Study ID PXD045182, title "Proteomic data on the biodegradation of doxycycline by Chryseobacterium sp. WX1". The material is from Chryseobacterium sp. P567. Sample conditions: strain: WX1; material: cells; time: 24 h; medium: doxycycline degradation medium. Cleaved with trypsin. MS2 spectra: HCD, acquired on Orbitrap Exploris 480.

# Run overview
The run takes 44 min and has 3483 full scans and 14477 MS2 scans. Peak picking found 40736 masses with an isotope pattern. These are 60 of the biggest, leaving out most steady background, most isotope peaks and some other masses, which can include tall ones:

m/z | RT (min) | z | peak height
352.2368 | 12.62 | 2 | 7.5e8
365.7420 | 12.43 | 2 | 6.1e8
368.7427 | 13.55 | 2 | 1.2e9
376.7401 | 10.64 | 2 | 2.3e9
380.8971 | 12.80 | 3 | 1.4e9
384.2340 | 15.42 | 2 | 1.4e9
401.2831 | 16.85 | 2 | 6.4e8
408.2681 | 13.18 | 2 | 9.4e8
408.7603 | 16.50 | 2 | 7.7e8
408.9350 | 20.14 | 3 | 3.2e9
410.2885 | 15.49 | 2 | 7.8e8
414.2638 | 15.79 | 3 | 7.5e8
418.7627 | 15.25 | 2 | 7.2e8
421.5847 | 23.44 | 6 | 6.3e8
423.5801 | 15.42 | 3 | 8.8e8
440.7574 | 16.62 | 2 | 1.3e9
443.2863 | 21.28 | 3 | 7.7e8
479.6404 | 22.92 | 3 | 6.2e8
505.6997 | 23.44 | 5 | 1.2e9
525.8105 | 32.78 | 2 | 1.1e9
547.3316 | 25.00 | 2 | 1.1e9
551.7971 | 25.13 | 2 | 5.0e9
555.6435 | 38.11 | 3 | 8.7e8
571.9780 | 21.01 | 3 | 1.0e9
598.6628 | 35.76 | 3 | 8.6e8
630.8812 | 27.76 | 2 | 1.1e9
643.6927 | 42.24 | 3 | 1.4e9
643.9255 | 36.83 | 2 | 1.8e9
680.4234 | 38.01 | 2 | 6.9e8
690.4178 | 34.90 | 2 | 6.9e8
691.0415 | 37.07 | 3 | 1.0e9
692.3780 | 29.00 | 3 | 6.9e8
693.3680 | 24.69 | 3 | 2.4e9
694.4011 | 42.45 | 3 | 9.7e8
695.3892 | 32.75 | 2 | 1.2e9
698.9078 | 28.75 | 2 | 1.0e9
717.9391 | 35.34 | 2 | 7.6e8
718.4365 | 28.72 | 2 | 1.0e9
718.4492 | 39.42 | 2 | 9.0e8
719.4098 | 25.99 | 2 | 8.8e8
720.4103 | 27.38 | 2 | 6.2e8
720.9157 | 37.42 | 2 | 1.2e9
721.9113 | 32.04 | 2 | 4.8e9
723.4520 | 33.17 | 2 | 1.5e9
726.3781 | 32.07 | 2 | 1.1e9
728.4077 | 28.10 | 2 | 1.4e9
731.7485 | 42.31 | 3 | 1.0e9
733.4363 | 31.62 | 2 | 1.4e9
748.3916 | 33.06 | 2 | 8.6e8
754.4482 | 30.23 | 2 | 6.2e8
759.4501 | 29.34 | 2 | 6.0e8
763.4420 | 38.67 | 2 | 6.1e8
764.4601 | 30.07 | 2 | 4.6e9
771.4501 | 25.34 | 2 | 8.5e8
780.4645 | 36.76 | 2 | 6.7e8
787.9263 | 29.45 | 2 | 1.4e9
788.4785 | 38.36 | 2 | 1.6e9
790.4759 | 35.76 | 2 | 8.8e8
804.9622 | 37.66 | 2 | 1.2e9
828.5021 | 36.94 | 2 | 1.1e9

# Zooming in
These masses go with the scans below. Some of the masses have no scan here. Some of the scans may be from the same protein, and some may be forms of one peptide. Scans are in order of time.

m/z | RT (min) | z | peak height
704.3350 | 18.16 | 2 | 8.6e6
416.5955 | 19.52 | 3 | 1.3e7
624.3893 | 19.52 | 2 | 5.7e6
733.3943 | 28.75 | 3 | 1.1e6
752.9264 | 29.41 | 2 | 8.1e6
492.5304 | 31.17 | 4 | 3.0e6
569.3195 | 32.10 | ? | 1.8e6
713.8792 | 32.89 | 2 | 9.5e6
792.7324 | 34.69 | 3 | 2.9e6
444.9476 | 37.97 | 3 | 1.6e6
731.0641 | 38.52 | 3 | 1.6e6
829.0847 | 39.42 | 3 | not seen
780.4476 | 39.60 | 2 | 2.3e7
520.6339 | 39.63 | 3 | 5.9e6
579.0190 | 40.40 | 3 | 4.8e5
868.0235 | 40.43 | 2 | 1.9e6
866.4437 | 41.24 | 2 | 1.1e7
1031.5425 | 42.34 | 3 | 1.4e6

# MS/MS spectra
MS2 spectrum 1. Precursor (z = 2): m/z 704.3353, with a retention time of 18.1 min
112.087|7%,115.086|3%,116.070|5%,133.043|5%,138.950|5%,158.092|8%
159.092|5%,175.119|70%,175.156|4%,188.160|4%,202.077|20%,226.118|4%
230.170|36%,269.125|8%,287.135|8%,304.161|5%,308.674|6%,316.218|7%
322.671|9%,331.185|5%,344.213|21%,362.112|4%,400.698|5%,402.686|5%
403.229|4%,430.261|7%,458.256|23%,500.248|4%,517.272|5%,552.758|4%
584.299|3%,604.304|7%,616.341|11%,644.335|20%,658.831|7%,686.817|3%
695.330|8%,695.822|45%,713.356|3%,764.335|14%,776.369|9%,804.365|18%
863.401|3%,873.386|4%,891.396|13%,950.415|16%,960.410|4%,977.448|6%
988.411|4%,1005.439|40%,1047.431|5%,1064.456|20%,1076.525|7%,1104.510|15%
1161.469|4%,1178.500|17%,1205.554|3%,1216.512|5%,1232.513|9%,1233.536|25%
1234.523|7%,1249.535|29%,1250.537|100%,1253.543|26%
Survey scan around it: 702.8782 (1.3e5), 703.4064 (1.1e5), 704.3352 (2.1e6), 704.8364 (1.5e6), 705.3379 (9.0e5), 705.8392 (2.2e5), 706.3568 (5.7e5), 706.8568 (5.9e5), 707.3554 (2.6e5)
Assigned peaks: 175.119 = y1; 304.161 = y2; 403.229 = y3; 517.272 = y4; 604.304 = y5; 764.335 = y6; 950.415 = y7; 1064.456 = y8; 344.213 = b1; 458.256 = b2; 644.335 = b3; 804.365 = b4; 891.396 = b5; 1005.439 = b6; 1104.510 = b7; 158.092 = y1-NH3; 287.135 = y2-NH3; 500.248 = y4-NH3; 1047.431 = y8-NH3; 873.386 = b5-H2O; 988.411 = b6-NH3; 316.218 = a1; 430.261 = a2; 616.341 = a3; 776.369 = a4; 863.401 = a5; 977.448 = a6; 695.330 = p-H2O++; 695.822 = p-NH3++; 362.112 = int. C[Carbamidomethyl]SN; 112.087 = R-NH3 immonium; 133.043 = C(cam) immonium; 159.092 = W immonium; 230.170 = tag ion
First choice: [TMT6plex]-NNWC[Carbamidomethyl]SNVER
Conf.: near certain
Other contenders: none in contention
Protein: Trehalase (EU348_06020, A0A411DK96, Chryseobacterium indologenes)

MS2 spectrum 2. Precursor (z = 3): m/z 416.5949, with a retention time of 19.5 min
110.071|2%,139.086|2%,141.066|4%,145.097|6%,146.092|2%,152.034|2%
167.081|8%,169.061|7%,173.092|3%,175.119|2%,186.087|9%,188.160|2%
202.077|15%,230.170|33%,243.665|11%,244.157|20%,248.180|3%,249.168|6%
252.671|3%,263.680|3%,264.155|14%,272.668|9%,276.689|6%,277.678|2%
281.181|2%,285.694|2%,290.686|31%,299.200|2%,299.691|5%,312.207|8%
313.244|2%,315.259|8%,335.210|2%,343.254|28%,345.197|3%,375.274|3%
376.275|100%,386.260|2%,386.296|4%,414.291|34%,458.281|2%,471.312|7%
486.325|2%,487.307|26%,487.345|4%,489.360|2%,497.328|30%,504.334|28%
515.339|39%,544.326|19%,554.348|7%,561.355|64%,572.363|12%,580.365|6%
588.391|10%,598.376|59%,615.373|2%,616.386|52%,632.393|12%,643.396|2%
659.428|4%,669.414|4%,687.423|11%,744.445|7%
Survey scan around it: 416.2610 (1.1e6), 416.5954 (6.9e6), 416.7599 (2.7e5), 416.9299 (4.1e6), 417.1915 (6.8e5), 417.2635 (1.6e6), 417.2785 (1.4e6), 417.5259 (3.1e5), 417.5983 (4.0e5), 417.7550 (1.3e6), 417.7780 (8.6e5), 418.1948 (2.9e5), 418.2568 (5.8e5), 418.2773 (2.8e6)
Assigned peaks: 376.275 = y1; 504.334 = y2; 252.671 = y2++; 561.355 = y3; 281.181 = y3++; 632.393 = y4; 343.254 = b1; 414.291 = b2; 515.339 = b3; 616.386 = b4; 687.423 = b5; 744.445 = b6; 486.325 = y2-H2O; 487.307 = y2-NH3; 244.157 = y2-NH3++; 544.326 = y3-NH3; 272.668 = y3-NH3++; 497.328 = b3-H2O; 598.376 = b4-H2O; 669.414 = b5-H2O; 315.259 = a1; 386.296 = a2; 487.345 = a3; 588.391 = a4; 659.428 = a5; 145.097 = int. AT-CO; 173.092 = int. AT; 186.087 = int. GQ; 230.170 = tag ion
First choice: [TMT6plex]-LATTAGQK[TMT6plex]
Conf.: near certain
Other contenders: none in contention
Protein: DUF4241 domain-containing protein (EU348_05215, A0A411DJS7, Chryseobacterium indologenes)

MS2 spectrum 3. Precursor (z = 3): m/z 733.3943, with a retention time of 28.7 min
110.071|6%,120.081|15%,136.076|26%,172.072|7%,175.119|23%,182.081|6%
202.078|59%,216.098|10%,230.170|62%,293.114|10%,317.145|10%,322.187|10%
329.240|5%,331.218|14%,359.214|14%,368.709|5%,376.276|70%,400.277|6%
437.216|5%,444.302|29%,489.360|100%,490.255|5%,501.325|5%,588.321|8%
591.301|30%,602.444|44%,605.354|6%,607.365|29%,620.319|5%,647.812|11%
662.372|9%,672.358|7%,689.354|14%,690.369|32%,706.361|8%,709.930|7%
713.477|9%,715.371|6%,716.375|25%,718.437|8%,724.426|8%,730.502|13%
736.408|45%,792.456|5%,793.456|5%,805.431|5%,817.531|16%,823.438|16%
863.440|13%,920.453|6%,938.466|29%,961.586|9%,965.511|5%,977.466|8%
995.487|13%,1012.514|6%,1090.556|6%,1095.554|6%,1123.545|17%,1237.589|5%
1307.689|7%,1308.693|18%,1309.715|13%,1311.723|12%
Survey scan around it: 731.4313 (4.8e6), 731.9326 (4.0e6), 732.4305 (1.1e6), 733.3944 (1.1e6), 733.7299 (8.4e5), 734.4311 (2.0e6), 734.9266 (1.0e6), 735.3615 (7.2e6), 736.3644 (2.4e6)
Assigned peaks: 376.276 = y1; 489.360 = y2; 602.444 = y3; 730.502 = y4; 817.531 = y5; 961.586 = y7; 331.218 = b1; 444.302 = b2; 607.365 = b3; 736.408 = b4; 823.438 = b5; 938.466 = b6; 995.487 = b7; 1123.545 = b8; 1237.589 = b9; 713.477 = y4-NH3; 805.431 = b5-H2O; 920.453 = b6-H2O; 1095.554 = a8; 172.072 = int. NG; 216.098 = int. SQ; 293.114 = int. YE; 136.076 = Y immonium; 230.170 = tag ion
First choice: [TMT6plex]-TIYESDGQNGSSQILK[TMT6plex]
Conf.: near certain
Other contenders: none in contention
Protein: Glutamine cyclotransferase (EU348_03015, A0A411DII5, Chryseobacterium indologenes)

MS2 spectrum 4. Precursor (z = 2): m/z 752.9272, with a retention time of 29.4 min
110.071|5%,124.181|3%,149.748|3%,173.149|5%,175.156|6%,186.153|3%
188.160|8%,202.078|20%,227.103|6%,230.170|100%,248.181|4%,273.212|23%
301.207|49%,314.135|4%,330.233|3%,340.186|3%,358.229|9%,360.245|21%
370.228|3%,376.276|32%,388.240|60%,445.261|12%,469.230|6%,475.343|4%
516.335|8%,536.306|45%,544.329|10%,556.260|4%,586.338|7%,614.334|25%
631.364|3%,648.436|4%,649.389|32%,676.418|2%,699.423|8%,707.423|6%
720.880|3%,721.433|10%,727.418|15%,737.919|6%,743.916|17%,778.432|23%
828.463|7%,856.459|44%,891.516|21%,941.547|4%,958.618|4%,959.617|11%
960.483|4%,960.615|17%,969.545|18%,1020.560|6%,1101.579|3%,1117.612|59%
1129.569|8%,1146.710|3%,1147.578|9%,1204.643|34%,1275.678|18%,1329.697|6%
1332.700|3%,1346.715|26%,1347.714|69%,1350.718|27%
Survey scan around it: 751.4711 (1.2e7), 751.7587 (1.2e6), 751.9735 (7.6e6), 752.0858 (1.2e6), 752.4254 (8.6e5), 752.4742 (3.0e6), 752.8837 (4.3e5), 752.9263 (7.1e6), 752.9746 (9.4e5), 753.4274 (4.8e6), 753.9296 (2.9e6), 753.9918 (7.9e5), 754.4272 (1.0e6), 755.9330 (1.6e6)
Assigned peaks: 376.276 = y1; 536.306 = y2; 649.389 = y3; 778.432 = y4; 891.516 = y5; 1020.560 = y6; 1117.612 = y7; 1204.643 = y8; 301.207 = b1; 388.240 = b2; 614.334 = b4; 727.418 = b5; 856.459 = b6; 969.545 = b7; 1129.569 = b8; 370.228 = b2-H2O; 273.212 = a1; 360.245 = a2; 586.338 = a4; 699.423 = a5; 828.463 = a6; 941.547 = a7; 1101.579 = a8; 743.916 = p-H2O++; 227.103 = int. PE; 314.135 = int. SPE; 340.186 = int. PEL; 469.230 = int. PELE; 230.170 = tag ion
First choice: [TMT6plex]-ASPELEIC[Carbamidomethyl]K[TMT6plex]
Conf.: near certain
Other contenders: none in contention
Protein: Long-chain fatty acid--CoA ligase (EU348_03695, A0A411DJ28, Chryseobacterium indologenes)

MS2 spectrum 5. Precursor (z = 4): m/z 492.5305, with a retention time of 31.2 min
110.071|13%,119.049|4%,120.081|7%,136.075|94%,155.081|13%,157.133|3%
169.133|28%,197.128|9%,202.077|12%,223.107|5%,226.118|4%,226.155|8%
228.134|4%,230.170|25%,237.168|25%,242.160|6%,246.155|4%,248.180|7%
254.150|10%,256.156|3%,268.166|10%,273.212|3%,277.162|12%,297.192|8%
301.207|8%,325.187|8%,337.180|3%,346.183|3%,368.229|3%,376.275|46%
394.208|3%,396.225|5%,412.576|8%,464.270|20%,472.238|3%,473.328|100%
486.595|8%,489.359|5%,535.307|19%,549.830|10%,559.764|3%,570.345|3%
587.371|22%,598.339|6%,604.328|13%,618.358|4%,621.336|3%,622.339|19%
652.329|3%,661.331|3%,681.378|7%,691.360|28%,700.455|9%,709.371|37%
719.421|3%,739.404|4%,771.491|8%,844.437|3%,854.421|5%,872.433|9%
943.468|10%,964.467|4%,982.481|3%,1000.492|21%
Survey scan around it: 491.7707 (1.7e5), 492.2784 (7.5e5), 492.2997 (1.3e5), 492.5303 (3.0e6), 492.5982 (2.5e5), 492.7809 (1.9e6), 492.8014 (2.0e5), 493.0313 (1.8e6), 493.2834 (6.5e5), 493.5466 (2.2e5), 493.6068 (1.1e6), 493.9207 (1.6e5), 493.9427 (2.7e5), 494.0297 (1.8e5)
Assigned peaks: 376.275 = y1; 473.328 = y2; 237.168 = y2++; 587.371 = y3; 700.455 = y4; 771.491 = y5; 301.207 = b1; 464.270 = b2; 535.307 = b3; 622.339 = b4; 709.371 = b5; 872.433 = b6; 943.468 = b7; 1000.492 = b8; 570.345 = y3-NH3; 604.328 = b4-H2O; 691.360 = b5-H2O; 854.421 = b6-H2O; 982.481 = b8-H2O; 273.212 = a1; 681.378 = a5; 844.437 = a6; 155.081 = int. GP; 169.133 = int. PV-CO; 197.128 = int. PV; 226.118 = int. AGP; 228.134 = int. IN; 254.150 = int. GPV; 268.166 = int. PVA; 325.187 = int. INP; 396.225 = int. AINP; 136.075 = Y immonium; 230.170 = tag ion
First choice: [TMT6plex]-AYASSYAGPVAINPK[TMT6plex]
Conf.: near certain
Other contenders: none in contention
Protein: YncE family protein (EU348_12570, A0A411DNP5, Chryseobacterium indologenes)

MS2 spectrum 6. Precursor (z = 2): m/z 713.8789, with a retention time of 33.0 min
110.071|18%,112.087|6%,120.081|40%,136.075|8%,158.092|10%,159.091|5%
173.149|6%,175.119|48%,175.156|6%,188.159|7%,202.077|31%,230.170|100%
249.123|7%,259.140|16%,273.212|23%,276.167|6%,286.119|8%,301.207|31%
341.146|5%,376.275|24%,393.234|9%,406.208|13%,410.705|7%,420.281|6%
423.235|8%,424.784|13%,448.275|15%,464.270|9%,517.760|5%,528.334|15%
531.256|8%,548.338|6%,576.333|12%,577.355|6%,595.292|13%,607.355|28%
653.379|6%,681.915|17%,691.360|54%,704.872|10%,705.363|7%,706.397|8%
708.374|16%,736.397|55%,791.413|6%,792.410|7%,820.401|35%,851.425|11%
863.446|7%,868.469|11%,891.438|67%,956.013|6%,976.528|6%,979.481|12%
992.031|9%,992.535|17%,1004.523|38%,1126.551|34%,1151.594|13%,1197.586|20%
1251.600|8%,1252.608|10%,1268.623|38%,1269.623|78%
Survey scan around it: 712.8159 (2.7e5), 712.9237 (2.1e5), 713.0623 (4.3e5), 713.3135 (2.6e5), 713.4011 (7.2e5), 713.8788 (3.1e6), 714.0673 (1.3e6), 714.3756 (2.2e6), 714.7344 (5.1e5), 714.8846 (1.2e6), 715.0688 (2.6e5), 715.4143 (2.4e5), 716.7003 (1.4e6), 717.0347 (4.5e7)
Assigned peaks: 175.119 = y1; 276.167 = y2; 423.235 = y3; 607.355 = y5; 736.397 = y6; 851.425 = y7; 979.481 = y8; 1126.551 = y9; 301.207 = b1; 448.275 = b2; 576.333 = b3; 691.360 = b4; 820.401 = b5; 891.438 = b6; 1004.523 = b7; 1151.594 = b8; 158.092 = y1-NH3; 259.140 = y2-NH3; 406.208 = y3-NH3; 273.212 = a1; 420.281 = a2; 548.338 = a3; 792.410 = a5; 863.446 = a6; 976.528 = a7; 704.872 = p-H2O++; 705.363 = p-NH3++; 249.123 = int. FT; 112.087 = R-NH3 immonium; 120.081 = F immonium; 230.170 = tag ion
First choice: [TMT6plex]-AFQDEALFTR
Conf.: near certain
Other contenders: none in contention
Protein: HlyD family efflux transporter periplasmic adaptor subunit (EU348_20230, A0A411DSM0, Chryseobacterium indologenes)

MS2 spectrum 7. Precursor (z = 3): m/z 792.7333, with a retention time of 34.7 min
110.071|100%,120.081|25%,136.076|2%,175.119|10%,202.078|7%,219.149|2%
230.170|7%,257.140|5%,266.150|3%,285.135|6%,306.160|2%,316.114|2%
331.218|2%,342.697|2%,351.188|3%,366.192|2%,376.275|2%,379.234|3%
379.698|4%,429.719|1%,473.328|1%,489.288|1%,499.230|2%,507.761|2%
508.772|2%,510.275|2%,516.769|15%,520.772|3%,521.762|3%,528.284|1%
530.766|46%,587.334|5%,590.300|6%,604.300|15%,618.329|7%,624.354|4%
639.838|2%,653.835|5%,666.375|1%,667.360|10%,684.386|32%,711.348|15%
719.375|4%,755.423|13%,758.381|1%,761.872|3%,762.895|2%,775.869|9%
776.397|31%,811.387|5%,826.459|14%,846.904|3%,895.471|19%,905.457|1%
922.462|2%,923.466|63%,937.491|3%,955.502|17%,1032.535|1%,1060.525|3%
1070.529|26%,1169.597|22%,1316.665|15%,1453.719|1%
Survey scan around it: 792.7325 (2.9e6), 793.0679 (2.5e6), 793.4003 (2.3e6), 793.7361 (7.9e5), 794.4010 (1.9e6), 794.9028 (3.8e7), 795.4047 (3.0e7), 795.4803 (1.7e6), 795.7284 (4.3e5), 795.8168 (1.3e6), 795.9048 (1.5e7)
Assigned peaks: 175.119 = y1; 306.160 = y2; 587.334 = y5; 684.386 = y6; 342.697 = y6++; 755.423 = y7; 826.459 = y8; 955.502 = y9; 1070.529 = y10; 1169.597 = y11; 1316.665 = y12; 1453.719 = y13; 331.218 = b1; 489.288 = b3; 618.329 = b4; 719.375 = b5; 776.397 = b6; 923.466 = b7; 1060.525 = b8; 530.766 = b8++; 604.300 = b9++; 653.835 = b10++; 711.348 = b11++; 775.869 = b12++; 811.387 = b13++; 846.904 = b14++; 667.360 = y6-NH3; 937.491 = y9-H2O; 758.381 = b6-H2O; 905.457 = b7-H2O; 521.762 = b8-H2O++; 895.471 = a7; 1032.535 = a8; 257.140 = int. FH-CO; 266.150 = int. APP; 285.135 = int. FH; 316.114 = int. DEA; 379.234 = int. PPAL; 499.230 = int. HFVD; 510.275 = int. PPALM; 110.071 = H immonium; 120.081 = F immonium; 230.170 = tag ion
First choice: [TMT6plex]-TTGETGFHFVDEAAPPALMR
Conf.: near certain
Other contenders: none in contention
Protein: Radical SAM protein (AOB46_12675, A0A0N1KRM5, Chryseobacterium indologenes)

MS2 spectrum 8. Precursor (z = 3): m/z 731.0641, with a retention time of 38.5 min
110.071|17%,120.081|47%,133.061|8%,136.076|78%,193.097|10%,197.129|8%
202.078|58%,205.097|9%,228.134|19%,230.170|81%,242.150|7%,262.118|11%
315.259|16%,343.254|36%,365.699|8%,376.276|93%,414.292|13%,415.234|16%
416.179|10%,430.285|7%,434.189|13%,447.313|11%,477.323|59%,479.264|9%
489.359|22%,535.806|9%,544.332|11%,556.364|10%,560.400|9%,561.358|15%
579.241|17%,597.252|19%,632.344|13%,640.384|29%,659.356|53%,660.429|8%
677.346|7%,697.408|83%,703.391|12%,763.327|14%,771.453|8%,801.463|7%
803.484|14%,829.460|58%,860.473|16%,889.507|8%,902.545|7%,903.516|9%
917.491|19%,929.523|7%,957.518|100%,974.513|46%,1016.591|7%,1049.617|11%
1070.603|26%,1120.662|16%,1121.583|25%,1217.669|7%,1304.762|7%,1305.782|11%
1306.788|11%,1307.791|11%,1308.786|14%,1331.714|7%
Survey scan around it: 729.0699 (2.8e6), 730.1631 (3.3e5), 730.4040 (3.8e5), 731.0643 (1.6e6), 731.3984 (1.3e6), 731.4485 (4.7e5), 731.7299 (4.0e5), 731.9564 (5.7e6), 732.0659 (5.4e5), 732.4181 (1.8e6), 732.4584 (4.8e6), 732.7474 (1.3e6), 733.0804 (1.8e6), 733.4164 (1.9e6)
Assigned peaks: 376.276 = y1; 477.323 = y2; 640.384 = y3; 697.408 = y4; 860.473 = y5; 917.491 = y6; 974.513 = y7; 1121.583 = y8; 343.254 = b1; 430.285 = b2; 544.332 = b3; 659.356 = b4; 829.460 = b6; 957.518 = b7; 1070.603 = b8; 1217.669 = b9; 1331.714 = b11; 315.259 = a1; 801.463 = a6; 929.523 = a7; 205.097 = int. FG; 228.134 = int. VQ; 242.150 = int. QI; 262.118 = int. FGG; 120.081 = F immonium; 136.076 = Y immonium; 230.170 = tag ion
First choice: [TMT6plex]-ISNN[Deamidated]AVQIFGGYGYTK[TMT6plex]
Conf.: very likely
Other contenders: [TMT6plex]-ISN[Deamidated]NAVQIFGGYGYTK[TMT6plex] [long shot]
Positional isomers that this scan does not fully resolve.
Protein: Cyclohexane-1-carbonyl-CoA dehydrogenase (AOB46_12260, A0A0N0ZWH3, Chryseobacterium indologenes)

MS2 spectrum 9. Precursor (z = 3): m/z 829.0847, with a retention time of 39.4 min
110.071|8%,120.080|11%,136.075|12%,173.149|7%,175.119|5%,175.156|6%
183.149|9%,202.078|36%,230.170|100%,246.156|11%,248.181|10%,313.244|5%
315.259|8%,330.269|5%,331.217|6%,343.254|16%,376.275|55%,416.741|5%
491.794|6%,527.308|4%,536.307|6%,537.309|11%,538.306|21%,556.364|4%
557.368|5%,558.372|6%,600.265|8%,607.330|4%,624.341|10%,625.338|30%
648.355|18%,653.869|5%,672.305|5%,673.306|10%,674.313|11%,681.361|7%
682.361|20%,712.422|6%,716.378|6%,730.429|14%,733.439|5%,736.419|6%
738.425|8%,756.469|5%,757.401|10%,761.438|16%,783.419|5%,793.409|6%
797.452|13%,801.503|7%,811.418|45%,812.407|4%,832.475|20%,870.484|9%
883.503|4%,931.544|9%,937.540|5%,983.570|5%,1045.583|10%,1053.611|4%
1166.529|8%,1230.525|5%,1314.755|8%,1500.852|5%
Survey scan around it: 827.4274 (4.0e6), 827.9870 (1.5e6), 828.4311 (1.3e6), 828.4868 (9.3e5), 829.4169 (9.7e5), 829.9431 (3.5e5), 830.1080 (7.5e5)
Assigned peaks: 175.119 = y1; 246.156 = y2; 1230.525 = y10; 672.305 = y11++; 331.217 = b1; 648.355 = b4; 761.438 = b5; 832.475 = b6; 931.544 = b7; 1045.583 = b8; 1166.529 = y10-CH4SO; 733.439 = a5; 136.075 = Y immonium; 230.170 = tag ion
First choice: [TMT6plex]-TPYGIAVNPITEDIYM[Oxidation]TDAR
Conf.: very likely
Other contenders: none in contention
Protein: YncE family protein (EU348_12570, A0A411DNP5, Chryseobacterium indologenes)

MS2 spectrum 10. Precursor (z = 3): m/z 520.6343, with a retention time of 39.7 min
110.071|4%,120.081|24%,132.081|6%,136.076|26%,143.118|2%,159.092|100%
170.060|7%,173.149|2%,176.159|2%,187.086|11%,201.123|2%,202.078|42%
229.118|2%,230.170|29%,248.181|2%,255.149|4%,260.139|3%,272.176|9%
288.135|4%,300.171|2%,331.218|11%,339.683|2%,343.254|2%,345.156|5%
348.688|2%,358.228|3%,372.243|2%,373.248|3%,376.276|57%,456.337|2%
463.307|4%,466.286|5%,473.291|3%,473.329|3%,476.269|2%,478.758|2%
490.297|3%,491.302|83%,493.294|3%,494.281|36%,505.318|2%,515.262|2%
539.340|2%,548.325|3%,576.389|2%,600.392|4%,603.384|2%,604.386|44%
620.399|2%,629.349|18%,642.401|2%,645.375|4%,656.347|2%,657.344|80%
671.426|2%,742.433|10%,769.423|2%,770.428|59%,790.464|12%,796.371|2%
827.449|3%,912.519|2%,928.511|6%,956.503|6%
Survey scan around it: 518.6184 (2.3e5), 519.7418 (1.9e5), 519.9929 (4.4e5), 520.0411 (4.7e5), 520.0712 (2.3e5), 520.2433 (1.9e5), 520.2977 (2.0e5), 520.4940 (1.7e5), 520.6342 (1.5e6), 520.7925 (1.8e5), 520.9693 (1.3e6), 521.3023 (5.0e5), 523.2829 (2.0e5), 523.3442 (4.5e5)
Assigned peaks: 376.276 = y1; 491.302 = y2; 604.386 = y3; 790.464 = y4; 331.218 = b1; 494.281 = b2; 657.344 = b3; 770.428 = b4; 956.503 = b5; 473.291 = y2-H2O; 476.269 = b2-H2O; 466.286 = a2; 629.349 = a3; 742.433 = a4; 928.511 = a5; 201.123 = int. ID-CO; 229.118 = int. ID; 272.176 = int. LW-CO; 300.171 = int. LW; 136.076 = Y immonium; 159.092 = W immonium; 230.170 = tag ion
First choice: [TMT6plex]-TYYLWIDK[TMT6plex]
Conf.: near certain
Other contenders: none in contention
Protein: Uncharacterized protein (EU348_15345, A0A411DU35, Chryseobacterium indologenes)

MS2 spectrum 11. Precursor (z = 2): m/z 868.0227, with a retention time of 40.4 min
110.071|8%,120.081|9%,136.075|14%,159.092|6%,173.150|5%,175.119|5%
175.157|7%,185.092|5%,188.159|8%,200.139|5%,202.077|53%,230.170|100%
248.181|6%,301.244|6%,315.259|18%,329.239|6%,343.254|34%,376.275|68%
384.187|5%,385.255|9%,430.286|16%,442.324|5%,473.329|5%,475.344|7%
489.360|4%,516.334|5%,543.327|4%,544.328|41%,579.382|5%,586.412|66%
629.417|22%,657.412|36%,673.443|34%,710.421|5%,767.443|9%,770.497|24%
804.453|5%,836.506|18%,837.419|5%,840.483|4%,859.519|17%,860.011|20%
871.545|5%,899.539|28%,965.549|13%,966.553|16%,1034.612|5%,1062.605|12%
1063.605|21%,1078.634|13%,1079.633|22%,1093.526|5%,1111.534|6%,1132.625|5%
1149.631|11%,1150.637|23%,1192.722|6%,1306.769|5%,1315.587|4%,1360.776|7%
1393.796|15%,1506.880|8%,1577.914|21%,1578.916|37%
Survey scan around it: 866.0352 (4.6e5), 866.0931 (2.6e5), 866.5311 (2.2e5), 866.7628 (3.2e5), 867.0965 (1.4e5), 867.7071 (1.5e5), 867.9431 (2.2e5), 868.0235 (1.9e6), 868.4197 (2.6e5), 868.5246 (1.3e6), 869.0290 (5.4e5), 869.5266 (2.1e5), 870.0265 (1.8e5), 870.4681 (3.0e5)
Assigned peaks: 376.275 = y1; 489.360 = y2; 586.412 = y3; 673.443 = y4; 836.506 = y5; 965.549 = y6; 1078.634 = y7; 343.254 = b1; 430.286 = b2; 544.328 = b3; 657.412 = b4; 770.497 = b5; 899.539 = b6; 1062.605 = b7; 1149.631 = b8; 315.259 = a1; 516.334 = a3; 629.417 = a4; 871.545 = a6; 1034.612 = a7; 185.092 = int. SP; 136.075 = Y immonium; 230.170 = tag ion
First choice: [TMT6plex]-LSNIIEYSPIK[TMT6plex]
Conf.: near certain
Other contenders: none in contention
Protein: DNA primase (dnaG, A0A411DQK6, Chryseobacterium indologenes)

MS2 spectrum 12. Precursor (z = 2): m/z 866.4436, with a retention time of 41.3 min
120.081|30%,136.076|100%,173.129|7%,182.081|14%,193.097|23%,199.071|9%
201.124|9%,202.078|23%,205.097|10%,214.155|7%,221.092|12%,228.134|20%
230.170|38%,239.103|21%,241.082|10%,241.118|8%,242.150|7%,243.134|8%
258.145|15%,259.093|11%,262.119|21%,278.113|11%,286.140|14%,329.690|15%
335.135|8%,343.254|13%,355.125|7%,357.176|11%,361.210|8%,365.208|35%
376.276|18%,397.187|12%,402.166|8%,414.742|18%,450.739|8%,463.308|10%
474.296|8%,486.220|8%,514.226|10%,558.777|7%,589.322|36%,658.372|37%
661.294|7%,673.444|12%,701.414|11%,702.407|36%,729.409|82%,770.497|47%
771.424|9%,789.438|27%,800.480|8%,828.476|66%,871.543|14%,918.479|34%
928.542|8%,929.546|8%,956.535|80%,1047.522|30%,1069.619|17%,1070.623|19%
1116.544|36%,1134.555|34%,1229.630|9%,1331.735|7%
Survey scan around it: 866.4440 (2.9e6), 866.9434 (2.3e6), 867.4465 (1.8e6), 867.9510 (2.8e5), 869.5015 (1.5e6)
Assigned peaks: 182.081 = y1; 239.103 = y2; 402.166 = y3; 343.254 = b1; 658.372 = b4; 729.409 = b5; 828.476 = b6; 956.535 = b7; 1069.619 = b8; 221.092 = y2-H2O; 701.414 = a5; 800.480 = a6; 928.542 = a7; 262.119 = int. FGG; 278.113 = int. GGY; 335.135 = int. GGYG; 120.081 = F immonium; 136.076 = Y immonium; 230.170 = tag ion; 929.546 = a7 iso1; 1070.623 = b8 iso1
First choice: [TMT6plex]-ISNNAVQIFGGYGY
Conf.: very likely
Other contenders: none in contention
Protein: Cyclohexane-1-carbonyl-CoA dehydrogenase (AOB46_12260, A0A0N0ZWH3, Chryseobacterium indologenes)

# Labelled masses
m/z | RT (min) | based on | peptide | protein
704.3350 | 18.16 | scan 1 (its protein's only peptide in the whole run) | [TMT6plex]-NNWC[Carbamidomethyl]SNVER | Trehalase (A0A411DK96) (rests on one peptide)
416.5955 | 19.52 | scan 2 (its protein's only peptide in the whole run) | [TMT6plex]-LATTAGQK[TMT6plex] | DUF4241 domain-containing protein (A0A411DJS7) (rests on one peptide)
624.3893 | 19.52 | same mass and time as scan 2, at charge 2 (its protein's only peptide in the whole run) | [TMT6plex]-LATTAGQK[TMT6plex] | DUF4241 domain-containing protein (A0A411DJS7) (rests on one peptide)
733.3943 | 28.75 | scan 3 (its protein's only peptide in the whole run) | [TMT6plex]-TIYESDGQNGSSQILK[TMT6plex] | Glutamine cyclotransferase (A0A411DII5) (rests on one peptide)
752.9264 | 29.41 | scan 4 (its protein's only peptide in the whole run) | [TMT6plex]-ASPELEIC[Carbamidomethyl]K[TMT6plex] | Long-chain fatty acid--CoA ligase (A0A411DJ28) (rests on one peptide)
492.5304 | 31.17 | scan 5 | [TMT6plex]-AYASSYAGPVAINPK[TMT6plex] | YncE family protein (A0A411DNP5)
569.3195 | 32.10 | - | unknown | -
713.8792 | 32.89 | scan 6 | [TMT6plex]-AFQDEALFTR | HlyD family efflux transporter periplasmic adaptor subunit (A0A411DSM0)
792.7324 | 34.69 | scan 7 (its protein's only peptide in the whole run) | [TMT6plex]-TTGETGFHFVDEAAPPALMR | Radical SAM protein (A0A0N1KRM5) (rests on one peptide)
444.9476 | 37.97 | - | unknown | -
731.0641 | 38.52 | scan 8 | [TMT6plex]-ISNN[Deamidated]AVQIFGGYGYTK[TMT6plex] (site uncertain) | Cyclohexane-1-carbonyl-CoA dehydrogenase (A0A0N0ZWH3)
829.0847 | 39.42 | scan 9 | [TMT6plex]-TPYGIAVNPITEDIYM[Oxidation]TDAR | YncE family protein (A0A411DNP5)
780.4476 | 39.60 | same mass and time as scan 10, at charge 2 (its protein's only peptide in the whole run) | [TMT6plex]-TYYLWIDK[TMT6plex] | Uncharacterized protein (A0A411DU35) (rests on one peptide)
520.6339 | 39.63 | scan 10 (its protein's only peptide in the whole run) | [TMT6plex]-TYYLWIDK[TMT6plex] | Uncharacterized protein (A0A411DU35) (rests on one peptide)
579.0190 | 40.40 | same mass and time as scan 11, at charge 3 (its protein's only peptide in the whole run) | [TMT6plex]-LSNIIEYSPIK[TMT6plex] | dnaG (rests on one peptide)
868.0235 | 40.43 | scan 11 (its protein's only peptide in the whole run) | [TMT6plex]-LSNIIEYSPIK[TMT6plex] | dnaG (rests on one peptide)
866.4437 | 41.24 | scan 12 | [TMT6plex]-ISNNAVQIFGGYGY | Cyclohexane-1-carbonyl-CoA dehydrogenase (A0A0N0ZWH3)
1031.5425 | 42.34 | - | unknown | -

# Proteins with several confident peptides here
- Scans 5 and 9: 2 peptides of YncE family protein (EU348_12570, A0A411DNP5, Chryseobacterium indologenes). These scans cover residues 138-152 and 323-342 of its 377 residues.
- Scans 8 and 12: 2 peptides of Cyclohexane-1-carbonyl-CoA dehydrogenase (AOB46_12260, A0A0N0ZWH3, Chryseobacterium indologenes). These scans cover residues 330-345 of its 379 residues.